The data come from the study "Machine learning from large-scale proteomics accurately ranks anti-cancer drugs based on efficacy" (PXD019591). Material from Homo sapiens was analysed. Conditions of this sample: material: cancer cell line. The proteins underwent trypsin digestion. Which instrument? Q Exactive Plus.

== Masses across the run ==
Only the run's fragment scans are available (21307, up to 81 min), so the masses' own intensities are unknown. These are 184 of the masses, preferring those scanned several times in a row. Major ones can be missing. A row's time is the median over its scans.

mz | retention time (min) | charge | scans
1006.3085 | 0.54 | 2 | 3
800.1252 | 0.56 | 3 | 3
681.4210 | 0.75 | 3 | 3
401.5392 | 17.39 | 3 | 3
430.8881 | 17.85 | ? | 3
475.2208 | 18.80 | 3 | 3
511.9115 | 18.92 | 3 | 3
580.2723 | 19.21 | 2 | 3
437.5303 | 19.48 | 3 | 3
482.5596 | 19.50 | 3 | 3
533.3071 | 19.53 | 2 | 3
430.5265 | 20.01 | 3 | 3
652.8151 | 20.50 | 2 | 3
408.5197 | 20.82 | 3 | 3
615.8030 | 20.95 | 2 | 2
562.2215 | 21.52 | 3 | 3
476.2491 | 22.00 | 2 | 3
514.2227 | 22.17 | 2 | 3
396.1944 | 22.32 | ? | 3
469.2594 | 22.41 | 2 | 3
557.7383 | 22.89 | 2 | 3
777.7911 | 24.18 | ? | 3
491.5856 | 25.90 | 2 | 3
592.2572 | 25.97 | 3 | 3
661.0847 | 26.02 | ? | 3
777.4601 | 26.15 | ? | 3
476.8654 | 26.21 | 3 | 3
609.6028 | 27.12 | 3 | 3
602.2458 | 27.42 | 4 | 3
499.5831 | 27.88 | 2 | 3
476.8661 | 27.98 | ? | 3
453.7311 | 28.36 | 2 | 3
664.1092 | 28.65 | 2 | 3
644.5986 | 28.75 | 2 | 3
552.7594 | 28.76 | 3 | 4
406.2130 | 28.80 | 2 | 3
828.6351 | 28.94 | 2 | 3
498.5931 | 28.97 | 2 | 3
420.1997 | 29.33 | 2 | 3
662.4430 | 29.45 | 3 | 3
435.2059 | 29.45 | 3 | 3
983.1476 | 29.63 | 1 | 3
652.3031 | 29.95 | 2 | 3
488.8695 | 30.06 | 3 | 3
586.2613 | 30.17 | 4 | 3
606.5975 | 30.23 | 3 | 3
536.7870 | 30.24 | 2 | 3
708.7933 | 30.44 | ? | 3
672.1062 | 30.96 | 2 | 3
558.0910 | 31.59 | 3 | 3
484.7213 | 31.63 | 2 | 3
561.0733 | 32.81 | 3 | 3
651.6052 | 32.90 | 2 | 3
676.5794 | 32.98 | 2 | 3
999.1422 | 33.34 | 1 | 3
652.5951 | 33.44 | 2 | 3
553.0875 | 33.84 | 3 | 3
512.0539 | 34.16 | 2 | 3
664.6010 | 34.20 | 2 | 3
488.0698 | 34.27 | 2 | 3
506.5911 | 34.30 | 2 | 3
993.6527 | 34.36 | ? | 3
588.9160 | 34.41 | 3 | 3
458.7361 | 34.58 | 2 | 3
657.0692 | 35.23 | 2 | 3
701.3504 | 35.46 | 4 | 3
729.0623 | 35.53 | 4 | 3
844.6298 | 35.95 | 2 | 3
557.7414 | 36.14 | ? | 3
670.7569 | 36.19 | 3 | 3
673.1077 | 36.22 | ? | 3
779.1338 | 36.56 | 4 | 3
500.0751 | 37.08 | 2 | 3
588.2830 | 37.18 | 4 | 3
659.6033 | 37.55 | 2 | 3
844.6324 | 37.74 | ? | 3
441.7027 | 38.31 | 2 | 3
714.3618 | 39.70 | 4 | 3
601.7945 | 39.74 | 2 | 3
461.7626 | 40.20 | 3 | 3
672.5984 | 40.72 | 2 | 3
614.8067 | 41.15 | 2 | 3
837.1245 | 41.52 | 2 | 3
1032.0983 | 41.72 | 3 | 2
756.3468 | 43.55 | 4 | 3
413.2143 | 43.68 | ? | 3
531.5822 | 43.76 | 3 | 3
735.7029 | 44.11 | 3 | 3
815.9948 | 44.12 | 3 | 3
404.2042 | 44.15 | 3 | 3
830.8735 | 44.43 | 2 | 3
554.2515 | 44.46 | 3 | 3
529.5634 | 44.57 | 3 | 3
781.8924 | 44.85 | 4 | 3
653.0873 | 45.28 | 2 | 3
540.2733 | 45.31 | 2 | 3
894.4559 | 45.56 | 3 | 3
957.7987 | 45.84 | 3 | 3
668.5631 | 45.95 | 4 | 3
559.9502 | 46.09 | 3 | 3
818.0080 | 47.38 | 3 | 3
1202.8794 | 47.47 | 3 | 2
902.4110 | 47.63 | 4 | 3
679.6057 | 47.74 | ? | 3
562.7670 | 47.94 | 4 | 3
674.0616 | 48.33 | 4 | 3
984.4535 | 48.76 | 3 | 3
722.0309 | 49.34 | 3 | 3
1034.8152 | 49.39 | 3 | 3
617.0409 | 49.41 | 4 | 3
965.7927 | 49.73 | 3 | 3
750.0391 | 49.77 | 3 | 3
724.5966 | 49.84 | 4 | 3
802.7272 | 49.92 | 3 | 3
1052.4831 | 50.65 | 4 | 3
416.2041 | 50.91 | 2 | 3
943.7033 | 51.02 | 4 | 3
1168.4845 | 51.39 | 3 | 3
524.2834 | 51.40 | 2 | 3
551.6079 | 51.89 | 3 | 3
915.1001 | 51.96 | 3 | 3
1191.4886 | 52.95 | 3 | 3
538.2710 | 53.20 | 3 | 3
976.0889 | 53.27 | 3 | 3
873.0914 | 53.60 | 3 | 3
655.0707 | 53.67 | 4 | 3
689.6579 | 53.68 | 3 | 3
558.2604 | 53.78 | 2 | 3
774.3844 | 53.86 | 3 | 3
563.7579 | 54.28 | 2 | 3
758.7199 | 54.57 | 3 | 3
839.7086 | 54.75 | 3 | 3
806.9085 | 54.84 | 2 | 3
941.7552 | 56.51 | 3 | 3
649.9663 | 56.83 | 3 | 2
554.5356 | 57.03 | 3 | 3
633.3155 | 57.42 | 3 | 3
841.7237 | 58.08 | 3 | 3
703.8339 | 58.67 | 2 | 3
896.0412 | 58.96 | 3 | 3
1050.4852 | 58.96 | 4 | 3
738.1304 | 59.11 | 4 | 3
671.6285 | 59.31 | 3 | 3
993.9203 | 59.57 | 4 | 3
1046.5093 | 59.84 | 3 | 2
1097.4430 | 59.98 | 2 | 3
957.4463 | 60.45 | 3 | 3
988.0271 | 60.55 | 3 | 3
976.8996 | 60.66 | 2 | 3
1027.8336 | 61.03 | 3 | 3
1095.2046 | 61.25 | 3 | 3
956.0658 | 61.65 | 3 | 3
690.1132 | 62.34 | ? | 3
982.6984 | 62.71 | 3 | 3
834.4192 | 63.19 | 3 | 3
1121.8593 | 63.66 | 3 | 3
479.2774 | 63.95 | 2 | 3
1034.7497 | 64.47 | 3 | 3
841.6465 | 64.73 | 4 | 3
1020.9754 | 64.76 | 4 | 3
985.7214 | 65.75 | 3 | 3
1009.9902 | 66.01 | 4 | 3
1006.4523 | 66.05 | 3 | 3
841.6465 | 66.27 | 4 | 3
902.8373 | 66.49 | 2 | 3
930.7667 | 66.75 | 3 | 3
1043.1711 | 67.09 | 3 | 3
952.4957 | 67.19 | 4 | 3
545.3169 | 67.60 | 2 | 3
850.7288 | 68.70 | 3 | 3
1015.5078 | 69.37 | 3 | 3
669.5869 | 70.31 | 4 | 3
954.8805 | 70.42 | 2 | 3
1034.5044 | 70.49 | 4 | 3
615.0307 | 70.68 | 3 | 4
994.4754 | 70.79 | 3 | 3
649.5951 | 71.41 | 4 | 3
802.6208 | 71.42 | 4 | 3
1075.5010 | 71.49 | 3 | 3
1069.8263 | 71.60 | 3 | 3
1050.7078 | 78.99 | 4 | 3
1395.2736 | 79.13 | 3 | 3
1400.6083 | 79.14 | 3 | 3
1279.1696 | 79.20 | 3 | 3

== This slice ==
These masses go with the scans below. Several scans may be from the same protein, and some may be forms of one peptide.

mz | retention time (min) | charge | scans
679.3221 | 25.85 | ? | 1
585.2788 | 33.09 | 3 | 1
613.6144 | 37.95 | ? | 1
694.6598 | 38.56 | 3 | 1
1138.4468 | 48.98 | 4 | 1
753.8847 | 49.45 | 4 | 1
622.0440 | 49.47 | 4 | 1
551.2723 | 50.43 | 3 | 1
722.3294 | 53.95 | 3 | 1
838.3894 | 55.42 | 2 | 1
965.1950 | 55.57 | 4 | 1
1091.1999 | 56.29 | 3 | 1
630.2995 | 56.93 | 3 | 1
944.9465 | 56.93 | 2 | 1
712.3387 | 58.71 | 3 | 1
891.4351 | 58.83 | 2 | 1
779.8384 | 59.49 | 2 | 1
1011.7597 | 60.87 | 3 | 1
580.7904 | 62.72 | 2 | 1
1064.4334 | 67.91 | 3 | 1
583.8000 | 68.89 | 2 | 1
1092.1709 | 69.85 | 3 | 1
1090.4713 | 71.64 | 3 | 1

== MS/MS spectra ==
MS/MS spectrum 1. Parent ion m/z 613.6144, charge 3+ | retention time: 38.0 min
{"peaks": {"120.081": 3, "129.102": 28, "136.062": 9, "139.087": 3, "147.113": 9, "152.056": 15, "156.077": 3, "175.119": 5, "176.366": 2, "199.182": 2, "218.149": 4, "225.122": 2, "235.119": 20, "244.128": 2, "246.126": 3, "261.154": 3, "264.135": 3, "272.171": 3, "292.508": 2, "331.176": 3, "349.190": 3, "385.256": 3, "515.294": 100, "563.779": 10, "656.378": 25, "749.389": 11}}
Ions assigned: y1-18 = 129.102; y1 = 147.113; y2 = 218.149; b2 = 235.119; y3 = 349.190; y6 = 656.378
What it could be:
1. HPTGNS[+79.9663]ITKS[+79.9663]PPLMAK (confidence 0.35)
2. HPTGNSIT[+79.9663]KS[+79.9663]PPLMAK (confidence 0.20)
3. HPT[+79.9663]GNSITKS[+79.9663]PPLMAK (confidence 0.20)
4. HPTGNS[+79.9663]IT[+79.9663]KSPPLMAK (confidence 0.05)
From: DENN domain-containing protein 4C (DENND4C, Q5VZ89)

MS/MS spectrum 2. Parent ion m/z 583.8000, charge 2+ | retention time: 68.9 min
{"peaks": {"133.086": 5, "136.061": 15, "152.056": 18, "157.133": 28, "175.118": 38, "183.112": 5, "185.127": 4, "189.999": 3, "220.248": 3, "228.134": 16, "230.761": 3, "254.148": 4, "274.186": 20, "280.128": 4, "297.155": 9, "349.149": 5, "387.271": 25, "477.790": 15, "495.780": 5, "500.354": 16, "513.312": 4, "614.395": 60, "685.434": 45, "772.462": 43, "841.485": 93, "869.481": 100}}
Ions assigned: y1 = 175.118; b2-98 = 183.112; y2 = 274.186; b3-98 = 297.155; y3 = 387.271; y6 = 772.462; y7-17 = 869.481
What it could be:
1. IS[+79.9663]NEQKIVR (confidence 0.90)
From: Zinc finger protein 699 (ZNF699, Q32M78)

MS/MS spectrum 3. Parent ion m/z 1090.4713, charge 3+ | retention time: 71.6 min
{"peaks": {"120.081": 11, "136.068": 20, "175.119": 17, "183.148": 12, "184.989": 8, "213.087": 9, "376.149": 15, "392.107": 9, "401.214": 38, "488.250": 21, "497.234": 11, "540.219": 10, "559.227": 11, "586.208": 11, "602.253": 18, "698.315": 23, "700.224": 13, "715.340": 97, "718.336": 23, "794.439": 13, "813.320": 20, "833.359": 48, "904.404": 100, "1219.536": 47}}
Ions assigned: immonium F = 120.081; y1 = 175.119; internal-PD = 213.087; internal-PYD = 376.149; y3 = 401.214; y4 = 488.250; b6-98 = 602.253; b6 = 700.224; b7-98 = 715.340; y6 = 718.336; b7 = 813.320; y7 = 833.359; y8 = 904.404; y11 = 1219.536
What it could be:
1. FAS[+79.9663]AENIPDLPYDYSSSLESVADETSPER (confidence 0.90)
From: Biotin--protein ligase (HLCS, P50747)

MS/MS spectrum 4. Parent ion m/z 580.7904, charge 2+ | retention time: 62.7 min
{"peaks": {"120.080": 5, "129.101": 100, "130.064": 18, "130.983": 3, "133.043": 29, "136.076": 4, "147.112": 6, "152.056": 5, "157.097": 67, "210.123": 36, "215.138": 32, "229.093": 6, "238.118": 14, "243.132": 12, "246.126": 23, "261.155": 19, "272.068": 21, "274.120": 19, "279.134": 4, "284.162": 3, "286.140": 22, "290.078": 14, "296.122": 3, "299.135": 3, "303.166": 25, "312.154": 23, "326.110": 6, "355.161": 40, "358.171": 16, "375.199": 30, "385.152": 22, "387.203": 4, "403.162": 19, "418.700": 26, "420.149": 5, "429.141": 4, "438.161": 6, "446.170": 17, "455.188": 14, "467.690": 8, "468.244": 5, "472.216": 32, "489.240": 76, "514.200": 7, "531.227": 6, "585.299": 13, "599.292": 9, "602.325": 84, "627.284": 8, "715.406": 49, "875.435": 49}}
Ions assigned: a1 = 129.101; immonium C(cam) = 133.043; y1 = 147.112; b1 = 157.097; internal-NN = 229.093; internal-C[+57.0215]L-28 = 246.126; y2 = 261.155; internal-EC[+57.0215]-18 = 272.068; internal-C[+57.0215]L = 274.120; b2 = 286.140; internal-EC[+57.0215] = 290.078; y3-17 = 358.171; y3 = 375.199; internal-EC[+57.0215]L-18 = 385.152; internal-C[+57.0215]LL = 387.203; internal-EC[+57.0215]L = 403.162; b3 = 446.170; y4-17 = 472.216; y4 = 489.240; y5-17 = 585.299; y5 = 602.325; y6 = 715.406; y7 = 875.435
What it could be:
1. [+43.0058]-LEC[+57.0215]LLNNNK (confidence 0.90)
From: DDB1- and CUL4-associated factor 7 (DCAF7, P61962)

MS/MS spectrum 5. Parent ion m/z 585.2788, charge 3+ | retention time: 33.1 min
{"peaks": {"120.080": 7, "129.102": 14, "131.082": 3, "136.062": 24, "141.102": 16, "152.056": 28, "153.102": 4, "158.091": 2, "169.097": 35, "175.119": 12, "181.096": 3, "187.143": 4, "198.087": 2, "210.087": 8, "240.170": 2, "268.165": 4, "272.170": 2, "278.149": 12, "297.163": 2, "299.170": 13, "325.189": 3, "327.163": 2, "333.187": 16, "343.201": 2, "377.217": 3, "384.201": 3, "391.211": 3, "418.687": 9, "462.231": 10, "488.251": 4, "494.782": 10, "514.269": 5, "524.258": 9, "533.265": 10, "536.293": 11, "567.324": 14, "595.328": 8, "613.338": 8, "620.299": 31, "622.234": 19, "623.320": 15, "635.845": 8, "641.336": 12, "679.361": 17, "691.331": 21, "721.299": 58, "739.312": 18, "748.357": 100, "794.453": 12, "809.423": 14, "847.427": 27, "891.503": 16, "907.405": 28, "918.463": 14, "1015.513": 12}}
Ions assigned: internal-PA-28 = 141.102; y1-17 = 158.091; internal-PA = 169.097; y1 = 175.119; internal-VPA = 268.165; b3-98 = 297.163; internal-AVGA = 299.170; internal-PAVG = 325.189; y3 = 333.187; b4-98 = 384.201; b8^2+ = 418.687; y4 = 462.231; y5 = 533.265; y6 = 620.299; b6-18 = 622.234; b7-98 = 641.336; y7 = 691.331; b7-18 = 721.299; b7 = 739.312; y8 = 748.357; b9-98 = 809.423; y9 = 847.427; b9 = 907.405; y10 = 918.463; y11 = 1015.513
What it could be:
1. RAS[+79.9663]SASVPAVGASAEGTR (confidence 0.65)
2. RASS[+79.9663]ASVPAVGASAEGTR (confidence 0.30)
From: Pantothenate kinase 2, mitochondrial (PANK2, Q9BZ23)

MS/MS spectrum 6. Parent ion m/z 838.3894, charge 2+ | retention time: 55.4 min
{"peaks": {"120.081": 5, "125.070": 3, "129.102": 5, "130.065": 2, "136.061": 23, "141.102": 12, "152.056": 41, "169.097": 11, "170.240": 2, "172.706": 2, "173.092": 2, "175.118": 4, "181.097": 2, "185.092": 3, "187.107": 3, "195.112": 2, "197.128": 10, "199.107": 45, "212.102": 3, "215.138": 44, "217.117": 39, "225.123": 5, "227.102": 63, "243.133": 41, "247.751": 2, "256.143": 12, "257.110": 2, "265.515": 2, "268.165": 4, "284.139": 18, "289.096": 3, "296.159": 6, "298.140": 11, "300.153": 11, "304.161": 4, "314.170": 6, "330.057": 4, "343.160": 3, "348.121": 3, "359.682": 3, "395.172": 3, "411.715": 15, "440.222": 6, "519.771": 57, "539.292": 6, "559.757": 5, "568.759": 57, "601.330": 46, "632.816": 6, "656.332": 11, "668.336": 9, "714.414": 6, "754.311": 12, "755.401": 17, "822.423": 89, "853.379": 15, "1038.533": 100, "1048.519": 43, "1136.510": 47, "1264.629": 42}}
Ions assigned: internal-AP-28 = 141.102; internal-AP = 169.097; y2-18 = 199.107; a2 = 215.138; y2 = 217.117; b2-18 = 225.123; internal-PE = 227.102; b2 = 243.133; internal-PW-28 = 256.143; internal-PW = 284.139; b3-18 = 296.159; internal-APE = 298.140; y3-98 = 300.153; b3 = 314.170; y9-98^2+ = 519.771; y9-18^2+ = 559.757; y9^2+ = 568.759; y11-98^2+ = 632.816; y6-98 = 656.332; y12-98^2+ = 668.336; y6 = 754.311; y7-98 = 755.401; y7 = 853.379; y9-98 = 1038.533; y9 = 1136.510; y11-98 = 1264.629
What it could be:
1. ELAPEPWVERAT[+79.9663]PT (confidence 0.95)
2. ELAPEPWVERATPT[+79.9663] (confidence 0.05)
From: Protein HGH1 homolog (HGH1, Q9BTY7)

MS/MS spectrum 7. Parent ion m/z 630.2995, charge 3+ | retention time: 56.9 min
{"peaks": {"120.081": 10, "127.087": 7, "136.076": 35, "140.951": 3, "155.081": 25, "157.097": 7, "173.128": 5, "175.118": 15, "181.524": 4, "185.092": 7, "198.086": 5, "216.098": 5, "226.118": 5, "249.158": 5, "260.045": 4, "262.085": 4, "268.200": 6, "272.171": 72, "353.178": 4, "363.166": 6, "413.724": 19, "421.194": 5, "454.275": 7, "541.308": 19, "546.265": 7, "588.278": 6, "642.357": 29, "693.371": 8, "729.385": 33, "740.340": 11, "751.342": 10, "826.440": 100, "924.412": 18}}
Ions assigned: immonium F = 120.081; a2 = 127.087; immonium Y = 136.076; b2 = 155.081; internal-PS-28 = 157.097; y1 = 175.118; internal-PS = 185.092; internal-SQ-18 = 198.086; internal-SQ = 216.098; b3 = 226.118; y2 = 272.171; internal-SQF = 363.166; y8-98^2+ = 413.724; y4-98 = 454.275; y5-98 = 541.308; b6 = 588.278; y6-98 = 642.357; y7-98 = 729.385; y6 = 740.340; b7 = 751.342; y8-98 = 826.440; y8 = 924.412
What it could be:
1. GPASQFYITPSTSLS[+79.9663]PR (confidence 0.98)
From: YLP motif-containing protein 1 (YLPM1, P49750)

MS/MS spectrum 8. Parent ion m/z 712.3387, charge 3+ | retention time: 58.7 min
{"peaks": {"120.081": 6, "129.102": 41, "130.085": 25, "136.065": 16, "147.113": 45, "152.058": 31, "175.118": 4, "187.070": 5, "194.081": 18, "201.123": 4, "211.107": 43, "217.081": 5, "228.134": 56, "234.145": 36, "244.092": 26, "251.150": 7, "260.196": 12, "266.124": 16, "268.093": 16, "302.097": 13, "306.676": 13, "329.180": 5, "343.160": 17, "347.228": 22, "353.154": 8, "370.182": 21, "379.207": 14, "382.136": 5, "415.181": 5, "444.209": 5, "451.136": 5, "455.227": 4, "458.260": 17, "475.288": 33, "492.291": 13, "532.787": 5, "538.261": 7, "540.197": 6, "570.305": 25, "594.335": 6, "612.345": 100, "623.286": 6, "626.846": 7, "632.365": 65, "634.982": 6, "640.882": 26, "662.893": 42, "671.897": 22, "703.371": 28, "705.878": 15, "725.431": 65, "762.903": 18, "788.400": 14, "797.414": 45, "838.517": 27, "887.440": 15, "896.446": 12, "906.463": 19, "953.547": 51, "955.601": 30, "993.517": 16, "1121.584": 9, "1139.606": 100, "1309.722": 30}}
Ions assigned: y1-18 = 129.102; y1-17 = 130.085; y1 = 147.113; internal-GE = 187.070; internal-LS = 201.123; b2-17 = 211.107; internal-DT = 217.081; b2 = 228.134; y2 = 234.145; internal-QD = 244.092; internal-IH = 251.150; internal-HQ = 266.124; internal-GED = 302.097; y5^2+ = 306.676; internal-QLS = 329.180; b3 = 343.160; y3 = 347.228; internal-IHQ = 379.207; internal-LGED = 415.181; b4 = 444.209; y4-17 = 458.260; y4 = 475.288; internal-IIHQ = 492.291; y9-18^2+ = 532.787; y10^2+ = 570.305; y5-18 = 594.335; y5 = 612.345; y11^2+ = 626.846; y13^2+ = 705.878; y6 = 725.431; y14^2+ = 762.903; y15-98^2+ = 797.414; y7 = 838.517; y8 = 953.547; y10-18 = 1121.584; y10 = 1139.606; y12 = 1309.722
What it could be:
1. VQDTS[+79.9663]NTGLGEDIIHQLSK (confidence 0.98)
From: WD repeat-containing protein 75 (WDR75, Q8IWA0)

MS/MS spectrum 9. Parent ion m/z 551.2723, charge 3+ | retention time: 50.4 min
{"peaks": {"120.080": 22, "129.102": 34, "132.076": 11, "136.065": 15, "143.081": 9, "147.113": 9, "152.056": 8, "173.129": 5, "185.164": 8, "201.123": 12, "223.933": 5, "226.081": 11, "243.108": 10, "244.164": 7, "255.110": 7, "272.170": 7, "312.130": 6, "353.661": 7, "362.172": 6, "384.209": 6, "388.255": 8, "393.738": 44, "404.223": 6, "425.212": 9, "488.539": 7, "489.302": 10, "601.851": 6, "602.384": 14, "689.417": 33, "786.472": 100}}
Ions assigned: y1-18 = 129.102; y1 = 147.113; internal-SL-28 = 173.129; internal-SL = 201.123; b2-17 = 226.081; b2 = 243.108; b3-98 = 312.130; y4 = 388.255; y8^2+ = 393.738; b4-98 = 425.212; y5 = 489.302; y6 = 602.384; y7 = 689.417; y8 = 786.472
What it could be:
1. NQS[+79.9663]LGQSAPSLTAGLK (confidence 0.80)
2. NQSLGQS[+79.9663]APSLTAGLK (confidence 0.15)
From: Microtubule-associated serine/threonine-protein kinase 2 (MAST2, Q6P0Q8)

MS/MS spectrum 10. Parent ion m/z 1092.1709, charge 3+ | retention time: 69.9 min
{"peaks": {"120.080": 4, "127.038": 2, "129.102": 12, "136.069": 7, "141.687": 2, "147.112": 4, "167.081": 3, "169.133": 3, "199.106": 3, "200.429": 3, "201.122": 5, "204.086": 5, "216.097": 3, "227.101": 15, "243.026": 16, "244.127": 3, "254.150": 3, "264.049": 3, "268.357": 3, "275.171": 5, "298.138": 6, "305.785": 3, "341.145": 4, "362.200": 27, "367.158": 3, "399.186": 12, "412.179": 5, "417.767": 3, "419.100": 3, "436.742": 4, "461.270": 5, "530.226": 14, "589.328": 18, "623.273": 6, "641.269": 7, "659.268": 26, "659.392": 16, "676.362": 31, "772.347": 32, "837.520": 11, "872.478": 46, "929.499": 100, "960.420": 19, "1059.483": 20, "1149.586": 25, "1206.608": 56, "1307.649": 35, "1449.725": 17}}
Ions assigned: y1-18 = 129.102; y1 = 147.112; internal-PE-28 = 199.106; b2 = 201.122; internal-TGG = 216.097; internal-PE = 227.101; internal-AAT = 244.127; internal-GPV = 254.150; y3 = 275.171; internal-PEA = 298.138; internal-GGPE = 341.145; y4 = 362.200; b4-98 = 399.186; y10^2+ = 436.742; y5 = 461.270; b5-98 = 530.226; y7 = 589.328; b6-98 = 659.268; y8 = 676.362; b7-98 = 772.347; y10 = 872.478; y11 = 929.499; b9-98 = 960.420; b10-98 = 1059.483; y13 = 1149.586; y14 = 1206.608; y15 = 1307.649; y17 = 1449.725
What it could be:
1. SLS[+79.9663]EMEIGMVVGGPEASAAATGGYGPVSGAVSGAK (confidence 0.85)
2. S[+79.9663]LSEMEIGMVVGGPEASAAATGGYGPVSGAVSGAK (confidence 0.10)
From: Serum response factor (SRF, P11831)

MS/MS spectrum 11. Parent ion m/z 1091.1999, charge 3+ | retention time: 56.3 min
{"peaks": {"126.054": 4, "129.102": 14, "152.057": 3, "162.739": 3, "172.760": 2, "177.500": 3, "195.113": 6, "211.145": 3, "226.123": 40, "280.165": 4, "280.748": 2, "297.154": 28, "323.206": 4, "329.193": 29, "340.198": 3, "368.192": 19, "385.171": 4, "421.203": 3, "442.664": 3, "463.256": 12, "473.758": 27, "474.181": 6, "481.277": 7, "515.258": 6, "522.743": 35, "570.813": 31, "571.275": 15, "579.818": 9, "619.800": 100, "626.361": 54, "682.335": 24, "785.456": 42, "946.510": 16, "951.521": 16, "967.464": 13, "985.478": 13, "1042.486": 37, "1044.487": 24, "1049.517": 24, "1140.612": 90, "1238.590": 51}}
Ions assigned: internal-PP = 195.113; internal-PL = 211.145; internal-AQP = 297.154; y3 = 329.193; internal-AAQP = 368.192; internal-PSAE = 385.171; y10-98^2+ = 473.758; internal-PLAAQ = 481.277; y10^2+ = 522.743; y12-98^2+ = 570.813; y11^2+ = 571.275; y12^2+ = 619.800; y6 = 626.361; y10-98 = 946.510; b10-18 = 967.464; b10 = 985.478; y10 = 1044.487; y12-98 = 1140.612; y12 = 1238.590
What it could be:
1. TVC[+57.0215]GSPLAAQPSPSAELPQAAPPPPGS[+79.9663]PSLPGR (confidence 0.60)
From: Myocardin-related transcription factor A (MRTFA, Q969V6), if the peptide is right

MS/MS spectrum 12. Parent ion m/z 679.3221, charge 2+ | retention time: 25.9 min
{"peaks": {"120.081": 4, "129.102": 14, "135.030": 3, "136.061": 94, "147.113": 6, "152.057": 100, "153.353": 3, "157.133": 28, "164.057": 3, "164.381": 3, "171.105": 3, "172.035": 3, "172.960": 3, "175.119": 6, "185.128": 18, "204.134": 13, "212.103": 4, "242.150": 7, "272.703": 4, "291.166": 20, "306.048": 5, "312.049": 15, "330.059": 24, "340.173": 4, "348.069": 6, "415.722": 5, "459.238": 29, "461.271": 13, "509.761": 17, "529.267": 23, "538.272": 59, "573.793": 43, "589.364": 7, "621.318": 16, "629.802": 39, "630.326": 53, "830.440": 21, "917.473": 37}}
Ions assigned: y1-18 = 129.102; y1 = 147.113; a2 = 157.133; b2 = 185.128; y2 = 204.134; b3 = 242.150; y3 = 291.166; y9-98^2+ = 415.722; y10-98^2+ = 459.238; y5 = 461.271; y11-98^2+ = 509.761; y12-98^2+ = 538.272; y13-98^2+ = 573.793; y6 = 589.364; prec-98^2+ = 630.326; y9-98 = 830.440; y10-98 = 917.473
What it could be:
1. LAGTSGS[+79.9663]DKGLSGK (confidence 0.95)
From: Thymocyte nuclear protein 1 (THYN1, Q9P016)

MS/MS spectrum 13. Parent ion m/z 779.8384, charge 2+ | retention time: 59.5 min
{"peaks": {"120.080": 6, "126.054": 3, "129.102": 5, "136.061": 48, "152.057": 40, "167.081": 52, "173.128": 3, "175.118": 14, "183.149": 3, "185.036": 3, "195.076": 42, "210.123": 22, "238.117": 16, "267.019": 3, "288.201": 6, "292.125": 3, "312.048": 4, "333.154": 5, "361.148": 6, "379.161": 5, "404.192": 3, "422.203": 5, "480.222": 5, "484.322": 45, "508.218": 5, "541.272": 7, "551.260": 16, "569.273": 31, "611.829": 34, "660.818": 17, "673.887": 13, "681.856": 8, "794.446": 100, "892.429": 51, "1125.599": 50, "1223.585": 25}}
Ions assigned: immonium F = 120.080; y1 = 175.118; b3-98 = 238.117; y2 = 288.201; b5-98 = 422.203; y4 = 484.322; b6-98 = 569.273; y12-98^2+ = 611.829; y12^2+ = 660.818; y8-98 = 794.446; y8 = 892.429; y11-98 = 1125.599; y11 = 1223.585
What it could be:
1. AS[+79.9663]PPSFPSGS[+79.9663]PVLR (confidence 0.90)
2. AS[+79.9663]PPSFPS[+79.9663]GSPVLR (confidence 0.10)
From: Protein FAM117A (FAM117A, Q9C073)

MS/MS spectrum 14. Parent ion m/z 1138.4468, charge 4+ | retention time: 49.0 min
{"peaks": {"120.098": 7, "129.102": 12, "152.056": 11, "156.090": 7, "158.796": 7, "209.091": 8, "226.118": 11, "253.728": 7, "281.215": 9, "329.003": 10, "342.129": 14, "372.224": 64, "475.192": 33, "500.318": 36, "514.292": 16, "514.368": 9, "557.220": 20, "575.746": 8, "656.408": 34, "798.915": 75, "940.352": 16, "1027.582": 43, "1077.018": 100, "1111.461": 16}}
Ions assigned: y1-18 = 129.102; b2-18 = 209.091; internal-PQ = 226.118; internal-EDP = 342.129; y3 = 372.224; y4 = 500.318; y10^2+ = 514.292; internal-PSQED = 557.220; y6 = 656.408; y15^2+ = 798.915; y10 = 1027.582; y20^2+ = 1077.018
What it could be:
1. EPGS[+79.9663]GTES[+79.9663]DTS[+79.9663]PDFHNQENEPSQEDPEDLDGSVQGVKPQK (confidence 0.15)
2. EPGS[+79.9663]GTESDT[+79.9663]S[+79.9663]PDFHNQENEPSQEDPEDLDGSVQGVKPQK (confidence 0.10)
3. EPGS[+79.9663]GT[+79.9663]ESDTS[+79.9663]PDFHNQENEPSQEDPEDLDGSVQGVKPQK (confidence 0.10)
4. EPGSGT[+79.9663]ES[+79.9663]DTS[+79.9663]PDFHNQENEPSQEDPEDLDGSVQGVKPQK (confidence 0.05)
From: Chromatin modification-related protein MEAF6 (MEAF6, Q9HAF1), if the peptide is right

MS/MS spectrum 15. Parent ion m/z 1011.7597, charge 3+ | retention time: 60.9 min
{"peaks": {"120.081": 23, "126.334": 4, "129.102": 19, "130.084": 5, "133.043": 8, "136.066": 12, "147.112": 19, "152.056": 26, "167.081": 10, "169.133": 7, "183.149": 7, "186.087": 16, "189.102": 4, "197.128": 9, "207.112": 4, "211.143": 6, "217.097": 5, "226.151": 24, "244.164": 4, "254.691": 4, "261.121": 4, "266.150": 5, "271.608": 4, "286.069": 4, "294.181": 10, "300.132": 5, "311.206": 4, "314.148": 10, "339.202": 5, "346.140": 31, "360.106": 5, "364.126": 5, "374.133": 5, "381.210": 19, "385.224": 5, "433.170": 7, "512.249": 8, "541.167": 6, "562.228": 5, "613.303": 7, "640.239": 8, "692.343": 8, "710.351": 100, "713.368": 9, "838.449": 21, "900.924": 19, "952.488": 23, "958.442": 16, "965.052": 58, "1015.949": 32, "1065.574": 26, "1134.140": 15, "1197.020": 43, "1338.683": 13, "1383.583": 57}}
Ions assigned: immonium F = 120.081; y1-18 = 129.102; y1-17 = 130.084; immonium C(cam) = 133.043; y1 = 147.112; a2 = 169.133; b2 = 197.128; b3-98 = 266.150; y2 = 294.181; internal-EDD = 360.106; b3 = 364.126; y3 = 381.210; y4 = 512.249; internal-PS[+79.9663]FE = 541.167; y5 = 613.303; b5 = 640.239; y6-18 = 692.343; y6 = 710.351; y12^2+ = 713.368; y7 = 838.449; y15^2+ = 900.924; y8 = 952.488; y16^2+ = 958.442; y17^2+ = 1015.949; y9 = 1065.574; y11 = 1338.683
What it could be:
1. VPS[+79.9663]FESFEDDC[+57.0215]SQSLC[+57.0215]LNKPTMSFK (confidence 0.95)
From: Protein C-ets-2 (ETS2, P15036)

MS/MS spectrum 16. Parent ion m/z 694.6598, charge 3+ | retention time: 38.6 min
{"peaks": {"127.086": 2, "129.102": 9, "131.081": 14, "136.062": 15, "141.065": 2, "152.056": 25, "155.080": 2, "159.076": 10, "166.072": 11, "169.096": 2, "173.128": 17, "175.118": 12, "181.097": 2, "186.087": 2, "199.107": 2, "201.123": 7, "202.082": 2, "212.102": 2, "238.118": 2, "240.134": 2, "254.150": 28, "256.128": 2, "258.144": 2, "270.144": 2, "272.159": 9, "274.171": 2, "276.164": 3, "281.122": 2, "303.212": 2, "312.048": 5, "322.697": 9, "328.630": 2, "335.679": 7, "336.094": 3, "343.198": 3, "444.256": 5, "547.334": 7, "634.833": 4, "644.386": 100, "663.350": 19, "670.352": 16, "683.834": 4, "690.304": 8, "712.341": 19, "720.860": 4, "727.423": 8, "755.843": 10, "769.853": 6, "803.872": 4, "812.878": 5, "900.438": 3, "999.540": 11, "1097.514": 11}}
Ions assigned: internal-GP-28 = 127.086; a2 = 131.081; b2-18 = 141.065; internal-GP = 155.080; b2 = 159.076; internal-SI-28 = 173.128; y1 = 175.118; internal-PT-18 = 181.097; internal-AN = 186.087; internal-PT = 199.107; internal-SI = 201.123; internal-NS = 202.082; internal-GPT-18 = 238.118; b3-18 = 254.150; internal-GPT = 256.128; internal-PTA = 270.144; b3 = 272.159; y4^2+ = 274.171; y2 = 303.212; y5^2+ = 322.697; b4 = 343.198; y4 = 547.334; y12-98^2+ = 634.833; y5 = 644.386; y13-98^2+ = 663.350; y12^2+ = 683.834; y13^2+ = 712.341; y14-98^2+ = 720.860; y6-98 = 727.423; y14^2+ = 769.853; y9-98 = 999.540; y9 = 1097.514
What it could be:
1. ASIANSDGPTAGSQT[+79.9663]PPFKR (confidence 0.85)
2. ASIANSDGPTAGS[+79.9663]QTPPFKR (confidence 0.10)
From: Phosphatase and actin regulator 2 (PHACTR2, O75167)

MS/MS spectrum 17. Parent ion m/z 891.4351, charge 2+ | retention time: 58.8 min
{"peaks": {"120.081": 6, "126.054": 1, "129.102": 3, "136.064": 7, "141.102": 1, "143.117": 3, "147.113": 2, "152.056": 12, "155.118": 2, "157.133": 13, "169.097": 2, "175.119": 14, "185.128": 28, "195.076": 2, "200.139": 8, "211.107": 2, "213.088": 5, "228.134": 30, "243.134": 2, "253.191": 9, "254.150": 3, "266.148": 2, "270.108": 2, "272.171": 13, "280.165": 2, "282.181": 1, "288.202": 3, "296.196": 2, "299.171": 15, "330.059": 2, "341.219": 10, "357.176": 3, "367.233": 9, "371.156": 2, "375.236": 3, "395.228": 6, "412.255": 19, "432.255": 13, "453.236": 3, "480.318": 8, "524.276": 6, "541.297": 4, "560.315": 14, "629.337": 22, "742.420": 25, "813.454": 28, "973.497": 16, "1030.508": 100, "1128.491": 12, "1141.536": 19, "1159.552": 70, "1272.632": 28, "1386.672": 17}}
Ions assigned: a2 = 157.133; y1 = 175.119; b2 = 185.128; internal-LN-28 = 200.139; internal-LN = 228.134; internal-LE = 243.134; y2 = 288.202; internal-ALN = 299.171; internal-LNL = 341.219; internal-NLE = 357.176; y3 = 375.236; b4-17 = 395.228; b4 = 412.255; y4 = 432.255; y5 = 560.315; y6-98 = 629.337; y7-98 = 742.420; y8-98 = 813.454; y10-98 = 1030.508; y10 = 1128.491; y11-98 = 1159.552; y12-98 = 1272.632; y13-98 = 1386.672
What it could be:
1. IALNLEGC[+57.0215]ALS[+79.9663]QGSLR (confidence 0.99)
From: Opioid growth factor receptor (OGFR, Q9NZT2)

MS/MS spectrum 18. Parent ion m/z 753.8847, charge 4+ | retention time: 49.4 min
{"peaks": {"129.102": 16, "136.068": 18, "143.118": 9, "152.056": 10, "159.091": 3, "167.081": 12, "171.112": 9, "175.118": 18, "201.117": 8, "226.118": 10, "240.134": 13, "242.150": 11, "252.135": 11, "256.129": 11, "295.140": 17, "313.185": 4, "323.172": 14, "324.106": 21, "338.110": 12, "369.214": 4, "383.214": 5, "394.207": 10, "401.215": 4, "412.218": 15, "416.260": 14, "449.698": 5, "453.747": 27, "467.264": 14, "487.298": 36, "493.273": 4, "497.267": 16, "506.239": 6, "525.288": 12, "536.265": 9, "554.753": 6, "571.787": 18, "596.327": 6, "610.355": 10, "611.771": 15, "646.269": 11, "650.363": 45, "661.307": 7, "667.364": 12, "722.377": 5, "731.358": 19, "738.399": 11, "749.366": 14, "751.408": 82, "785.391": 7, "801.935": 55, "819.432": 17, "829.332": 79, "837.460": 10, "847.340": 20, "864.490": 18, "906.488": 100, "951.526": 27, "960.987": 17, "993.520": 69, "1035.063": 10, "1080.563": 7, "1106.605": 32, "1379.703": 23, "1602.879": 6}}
Ions assigned: internal-AV-28 = 143.118; internal-AV = 171.112; y1 = 175.118; internal-PGA = 226.118; internal-PAA = 240.134; internal-LQ = 242.150; internal-PPG = 252.135; internal-APS = 256.129; internal-ALQ = 313.185; internal-PPGA = 323.172; b2 = 324.106; internal-PSAL = 369.214; y3 = 383.214; internal-PPGAA = 394.207; y10^2+ = 453.747; internal-PGAAVA = 467.264; internal-PPGAAV = 493.273; y11^2+ = 497.267; y5 = 525.288; b13-98^2+ = 536.265; b14-98^2+ = 571.787; y6 = 596.327; internal-PSALQL = 610.355; b14-18^2+ = 611.771; b6 = 646.269; b15-18^2+ = 661.307; y7 = 667.364; y8 = 738.399; b9-98 = 749.366; y17^2+ = 801.935; b9-18 = 829.332; y18^2+ = 837.460; b9 = 847.340; y10 = 906.488; y11 = 993.520; y23^2+ = 1035.063; y12 = 1106.605; y17 = 1602.879
What it could be:
1. RS[+79.9663]PPGAGGSPPGAAVAPSALQLSPAAAAAAAHR (confidence 0.99)
From: Iroquois-class homeodomain protein IRX-3 (IRX3, P78415)

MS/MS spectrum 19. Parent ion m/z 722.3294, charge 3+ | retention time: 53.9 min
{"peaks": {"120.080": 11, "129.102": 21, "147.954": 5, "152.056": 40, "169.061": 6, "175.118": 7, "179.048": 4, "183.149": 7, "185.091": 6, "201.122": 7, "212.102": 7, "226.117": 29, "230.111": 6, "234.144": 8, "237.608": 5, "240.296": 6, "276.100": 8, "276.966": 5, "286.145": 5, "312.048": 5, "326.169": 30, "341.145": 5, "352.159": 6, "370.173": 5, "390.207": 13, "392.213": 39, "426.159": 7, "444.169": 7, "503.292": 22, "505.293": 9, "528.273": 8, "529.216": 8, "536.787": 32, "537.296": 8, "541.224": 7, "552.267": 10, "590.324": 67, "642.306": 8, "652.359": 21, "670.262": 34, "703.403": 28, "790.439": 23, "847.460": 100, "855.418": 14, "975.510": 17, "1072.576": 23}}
Ions assigned: y1 = 175.118; internal-SL = 201.122; internal-PQ = 226.117; internal-PLD = 326.169; internal-DPQ = 341.145; internal-PQGS = 370.173; y3 = 390.207; b5-98 = 444.169; y4 = 503.292; y10-17^2+ = 528.273; y10^2+ = 536.787; b6-98 = 541.224; internal-PEPLD = 552.267; y5 = 590.324; b7-98 = 670.262; y6 = 703.403; y7 = 790.439; y8 = 847.460; y9 = 975.510; y10 = 1072.576
What it could be:
1. SDTGT[+79.9663]PEPLDPQGSLSLSQR (confidence 0.55)
2. S[+79.9663]DTGTPEPLDPQGSLSLSQR (confidence 0.35)
3. SDT[+79.9663]GTPEPLDPQGSLSLSQR (confidence 0.05)
From: Rho GTPase-activating protein 9 (ARHGAP9, Q9BRR9)

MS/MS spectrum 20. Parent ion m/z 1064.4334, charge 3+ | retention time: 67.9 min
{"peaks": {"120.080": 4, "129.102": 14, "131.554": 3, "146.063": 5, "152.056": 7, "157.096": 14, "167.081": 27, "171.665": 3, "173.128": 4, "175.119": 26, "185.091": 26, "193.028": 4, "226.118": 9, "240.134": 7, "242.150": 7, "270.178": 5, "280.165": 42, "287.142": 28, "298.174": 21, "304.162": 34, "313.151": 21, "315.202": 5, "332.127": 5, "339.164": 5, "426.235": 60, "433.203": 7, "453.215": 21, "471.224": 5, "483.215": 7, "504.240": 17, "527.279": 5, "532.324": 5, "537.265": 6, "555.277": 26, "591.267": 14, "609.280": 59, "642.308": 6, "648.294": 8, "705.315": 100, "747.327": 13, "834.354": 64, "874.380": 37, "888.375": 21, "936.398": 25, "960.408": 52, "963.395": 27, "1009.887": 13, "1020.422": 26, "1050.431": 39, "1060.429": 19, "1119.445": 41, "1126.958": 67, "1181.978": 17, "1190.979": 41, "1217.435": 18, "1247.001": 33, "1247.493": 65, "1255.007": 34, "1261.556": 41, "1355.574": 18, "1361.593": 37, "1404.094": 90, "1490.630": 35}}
Ions assigned: a1 = 146.063; internal-PS-28 = 157.096; internal-PS-18 = 167.081; y1 = 175.119; internal-PS = 185.091; internal-LQ = 242.150; internal-LPS-18 = 280.165; b2 = 287.142; internal-LPS = 298.174; y2 = 304.162; internal-PSLQ = 426.235; y3 = 433.203; b4-18 = 453.215; b4 = 471.224; y4 = 504.240; internal-PSLQE = 555.277; y5 = 591.267; internal-PSLQES = 642.308; y6 = 648.294; y7 = 705.315; y8 = 834.354; y16-98^2+ = 874.380; y18-98^2+ = 960.408; y9 = 963.395; y10 = 1050.431; y11-98 = 1119.445; y21-98^2+ = 1126.958; y11 = 1217.435; y25-98^2+ = 1355.574; y26-98^2+ = 1404.094; y14-98 = 1490.630
What it could be:
1. [+42.0106]-MLPSLQESMDGDEKELES[+79.9663]SEEGGSAEER (confidence 0.98)
From: Protein Njmu-R1 (C17orf75, Q9HAS0)

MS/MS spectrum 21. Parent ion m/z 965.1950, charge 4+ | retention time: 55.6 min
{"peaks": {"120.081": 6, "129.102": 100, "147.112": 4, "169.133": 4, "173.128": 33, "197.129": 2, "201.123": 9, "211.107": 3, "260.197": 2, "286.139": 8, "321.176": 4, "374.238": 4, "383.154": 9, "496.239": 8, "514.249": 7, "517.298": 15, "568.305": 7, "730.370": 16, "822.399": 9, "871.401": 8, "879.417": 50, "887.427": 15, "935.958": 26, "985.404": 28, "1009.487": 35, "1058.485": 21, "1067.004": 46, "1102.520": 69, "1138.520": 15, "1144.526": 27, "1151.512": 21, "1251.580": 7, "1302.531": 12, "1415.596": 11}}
Ions assigned: immonium F = 120.081; y1-18 = 129.102; y1 = 147.112; internal-PV-28 = 169.133; a2 = 173.128; internal-PV = 197.129; b2 = 201.123; y2 = 260.197; y3 = 374.238; internal-PVENK = 568.305; y12^2+ = 730.370; y14-98^2+ = 822.399; y15-98^2+ = 879.417; y16-98^2+ = 935.958; y17-98^2+ = 1009.487; y17^2+ = 1058.485; y18-98^2+ = 1067.004; y19-98^2+ = 1102.520; y19^2+ = 1151.512; y21^2+ = 1251.580; y24-17^2+ = 1415.596
What it could be:
1. TVKPVENKDDDDSIADFLNS[+79.9663]DEEEDRVSLQNLK (confidence 0.85)
From: Zinc finger HIT domain-containing protein 3 (ZNHIT3, Q15649)

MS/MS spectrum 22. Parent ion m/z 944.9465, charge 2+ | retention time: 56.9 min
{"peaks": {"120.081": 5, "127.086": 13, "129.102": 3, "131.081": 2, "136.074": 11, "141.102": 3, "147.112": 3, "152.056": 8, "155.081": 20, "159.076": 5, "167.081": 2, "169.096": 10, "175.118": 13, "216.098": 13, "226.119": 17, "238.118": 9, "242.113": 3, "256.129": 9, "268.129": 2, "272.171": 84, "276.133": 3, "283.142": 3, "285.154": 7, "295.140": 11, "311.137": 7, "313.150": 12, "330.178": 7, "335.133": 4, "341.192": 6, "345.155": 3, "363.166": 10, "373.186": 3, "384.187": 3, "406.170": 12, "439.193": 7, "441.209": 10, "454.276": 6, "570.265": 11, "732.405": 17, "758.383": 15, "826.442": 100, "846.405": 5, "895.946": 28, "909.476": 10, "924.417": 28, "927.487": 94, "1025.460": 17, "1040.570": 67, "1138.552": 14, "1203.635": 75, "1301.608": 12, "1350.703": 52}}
Same neutral mass as scan 7, at another charge and at about the same time. Shared peaks include that scan's b2, b3, y1, y2 and y8.
Ions assigned: immonium F = 120.081; a2 = 127.086; internal-AS-28 = 131.081; immonium Y = 136.074; internal-PA-28 = 141.102; b2 = 155.081; internal-AS = 159.076; internal-PA = 169.096; y1 = 175.118; internal-SQ = 216.098; b3 = 226.119; internal-PAS-18 = 238.118; internal-PAS = 256.129; y2 = 272.171; internal-QF = 276.133; internal-FY-28 = 283.142; a4 = 285.154; b4-18 = 295.140; internal-FY = 311.137; b4 = 313.150; y3-98 = 341.192; internal-SQF-18 = 345.155; internal-SQF = 363.166; internal-PASQ = 384.187; b5 = 441.209; y4-98 = 454.276; b6-18 = 570.265; y8-98 = 826.442; b8-18 = 846.405; prec-98^2+ = 895.946; y8 = 924.417; y9-98 = 927.487; y9 = 1025.460; y10-98 = 1040.570; y10 = 1138.552; y11-98 = 1203.635; y11 = 1301.608; y12-98 = 1350.703
What it could be:
1. GPASQFYITPSTSLS[+79.9663]PR (confidence 0.99)
From: YLP motif-containing protein 1 (YLPM1, P49750)

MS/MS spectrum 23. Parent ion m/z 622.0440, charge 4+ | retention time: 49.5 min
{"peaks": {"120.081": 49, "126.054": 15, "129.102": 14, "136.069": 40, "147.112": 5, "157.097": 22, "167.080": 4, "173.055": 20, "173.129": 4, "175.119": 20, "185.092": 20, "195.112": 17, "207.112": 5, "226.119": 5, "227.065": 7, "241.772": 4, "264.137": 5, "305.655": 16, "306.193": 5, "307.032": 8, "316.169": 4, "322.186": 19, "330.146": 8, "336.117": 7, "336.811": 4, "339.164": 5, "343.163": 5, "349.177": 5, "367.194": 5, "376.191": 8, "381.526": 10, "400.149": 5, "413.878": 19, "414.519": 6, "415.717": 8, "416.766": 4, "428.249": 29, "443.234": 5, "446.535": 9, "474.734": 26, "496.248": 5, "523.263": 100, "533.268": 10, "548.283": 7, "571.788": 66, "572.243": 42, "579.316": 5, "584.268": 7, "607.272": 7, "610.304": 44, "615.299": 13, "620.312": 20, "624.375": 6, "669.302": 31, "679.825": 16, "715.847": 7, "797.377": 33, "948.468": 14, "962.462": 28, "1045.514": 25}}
Ions assigned: immonium F = 120.081; internal-SP-28 = 157.097; internal-SP-18 = 167.080; y1 = 175.119; internal-SP = 185.092; internal-PP = 195.112; y5^2+ = 305.655; internal-PMT = 330.146; internal-PPTA = 367.194; y3 = 376.191; b4 = 443.234; y12^3+ = 446.535; y9-98^2+ = 474.734; y10-98^2+ = 523.263; y11-98^2+ = 571.788; y10^2+ = 572.243; y5 = 610.304; y12-98^2+ = 620.312; y12^2+ = 669.302; b8-18 = 797.377; y9-98 = 948.468; b9 = 962.462; y10-98 = 1045.514
What it could be:
1. IPMTPTSSFVSPPPPTAS[+79.9663]PHSNR (confidence 0.50)
2. IPMTPTSSFVSPPPPT[+79.9663]ASPHSNR (confidence 0.40)
From: Interferon regulatory factor 2-binding protein 2 (IRF2BP2, Q7Z5L9)

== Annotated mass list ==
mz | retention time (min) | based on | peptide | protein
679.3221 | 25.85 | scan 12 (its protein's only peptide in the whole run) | LAGTSGS[+79.9663]DKGLSGK | THYN1 (rests on one peptide)
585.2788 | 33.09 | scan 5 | RAS[+79.9663]SASVPAVGASAEGTR (site uncertain) | PANK2
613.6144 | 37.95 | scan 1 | HPTGNS[+79.9663]ITKS[+79.9663]PPLMAK (site uncertain) | DENND4C
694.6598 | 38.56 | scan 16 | ASIANSDGPTAGSQT[+79.9663]PPFKR (site uncertain) | PHACTR2
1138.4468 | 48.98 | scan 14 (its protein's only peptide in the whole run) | EPGS[+79.9663]GTES[+79.9663]DTS[+79.9663]PDFHNQENEPSQEDPEDLDGSVQGVKPQK (only a guess) | MEAF6, if the peptide is right (rests on one peptide)
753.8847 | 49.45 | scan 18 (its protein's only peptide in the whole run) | RS[+79.9663]PPGAGGSPPGAAVAPSALQLSPAAAAAAAHR | IRX3 (rests on one peptide)
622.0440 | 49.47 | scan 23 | IPMTPTSSFVSPPPPTAS[+79.9663]PHSNR (site uncertain) | IRF2BP2
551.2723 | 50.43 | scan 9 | NQS[+79.9663]LGQSAPSLTAGLK (site uncertain) | MAST2
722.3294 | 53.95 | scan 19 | SDTGT[+79.9663]PEPLDPQGSLSLSQR (site uncertain) | ARHGAP9
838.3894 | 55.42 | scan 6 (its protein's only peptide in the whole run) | ELAPEPWVERAT[+79.9663]PT (site uncertain) | HGH1 (rests on one peptide)
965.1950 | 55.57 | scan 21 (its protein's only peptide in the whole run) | TVKPVENKDDDDSIADFLNS[+79.9663]DEEEDRVSLQNLK | ZNHIT3 (rests on one peptide)
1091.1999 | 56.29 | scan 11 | TVC[+57.0215]GSPLAAQPSPSAELPQAAPPPPGS[+79.9663]PSLPGR (uncertain) | MRTFA, if the peptide is right
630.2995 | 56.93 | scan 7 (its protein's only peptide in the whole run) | GPASQFYITPSTSLS[+79.9663]PR | YLPM1 (rests on one peptide)
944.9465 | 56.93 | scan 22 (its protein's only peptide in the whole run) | GPASQFYITPSTSLS[+79.9663]PR | YLPM1 (rests on one peptide)
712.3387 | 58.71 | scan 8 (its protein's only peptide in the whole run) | VQDTS[+79.9663]NTGLGEDIIHQLSK | WDR75 (rests on one peptide)
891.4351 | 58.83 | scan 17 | IALNLEGC[+57.0215]ALS[+79.9663]QGSLR | OGFR
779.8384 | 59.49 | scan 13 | AS[+79.9663]PPSFPSGS[+79.9663]PVLR (site uncertain) | FAM117A
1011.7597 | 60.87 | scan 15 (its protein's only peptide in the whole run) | VPS[+79.9663]FESFEDDC[+57.0215]SQSLC[+57.0215]LNKPTMSFK | ETS2 (rests on one peptide)
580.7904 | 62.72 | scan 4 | [+43.0058]-LEC[+57.0215]LLNNNK | DCAF7
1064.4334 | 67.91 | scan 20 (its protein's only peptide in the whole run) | [+42.0106]-MLPSLQESMDGDEKELES[+79.9663]SEEGGSAEER | C17orf75 (rests on one peptide)
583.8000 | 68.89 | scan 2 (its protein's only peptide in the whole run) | IS[+79.9663]NEQKIVR | ZNF699 (rests on one peptide)
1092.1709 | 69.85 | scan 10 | SLS[+79.9663]EMEIGMVVGGPEASAAATGGYGPVSGAVSGAK (site uncertain) | SRF
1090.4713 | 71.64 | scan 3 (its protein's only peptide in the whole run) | FAS[+79.9663]AENIPDLPYDYSSSLESVADETSPER | HLCS (rests on one peptide)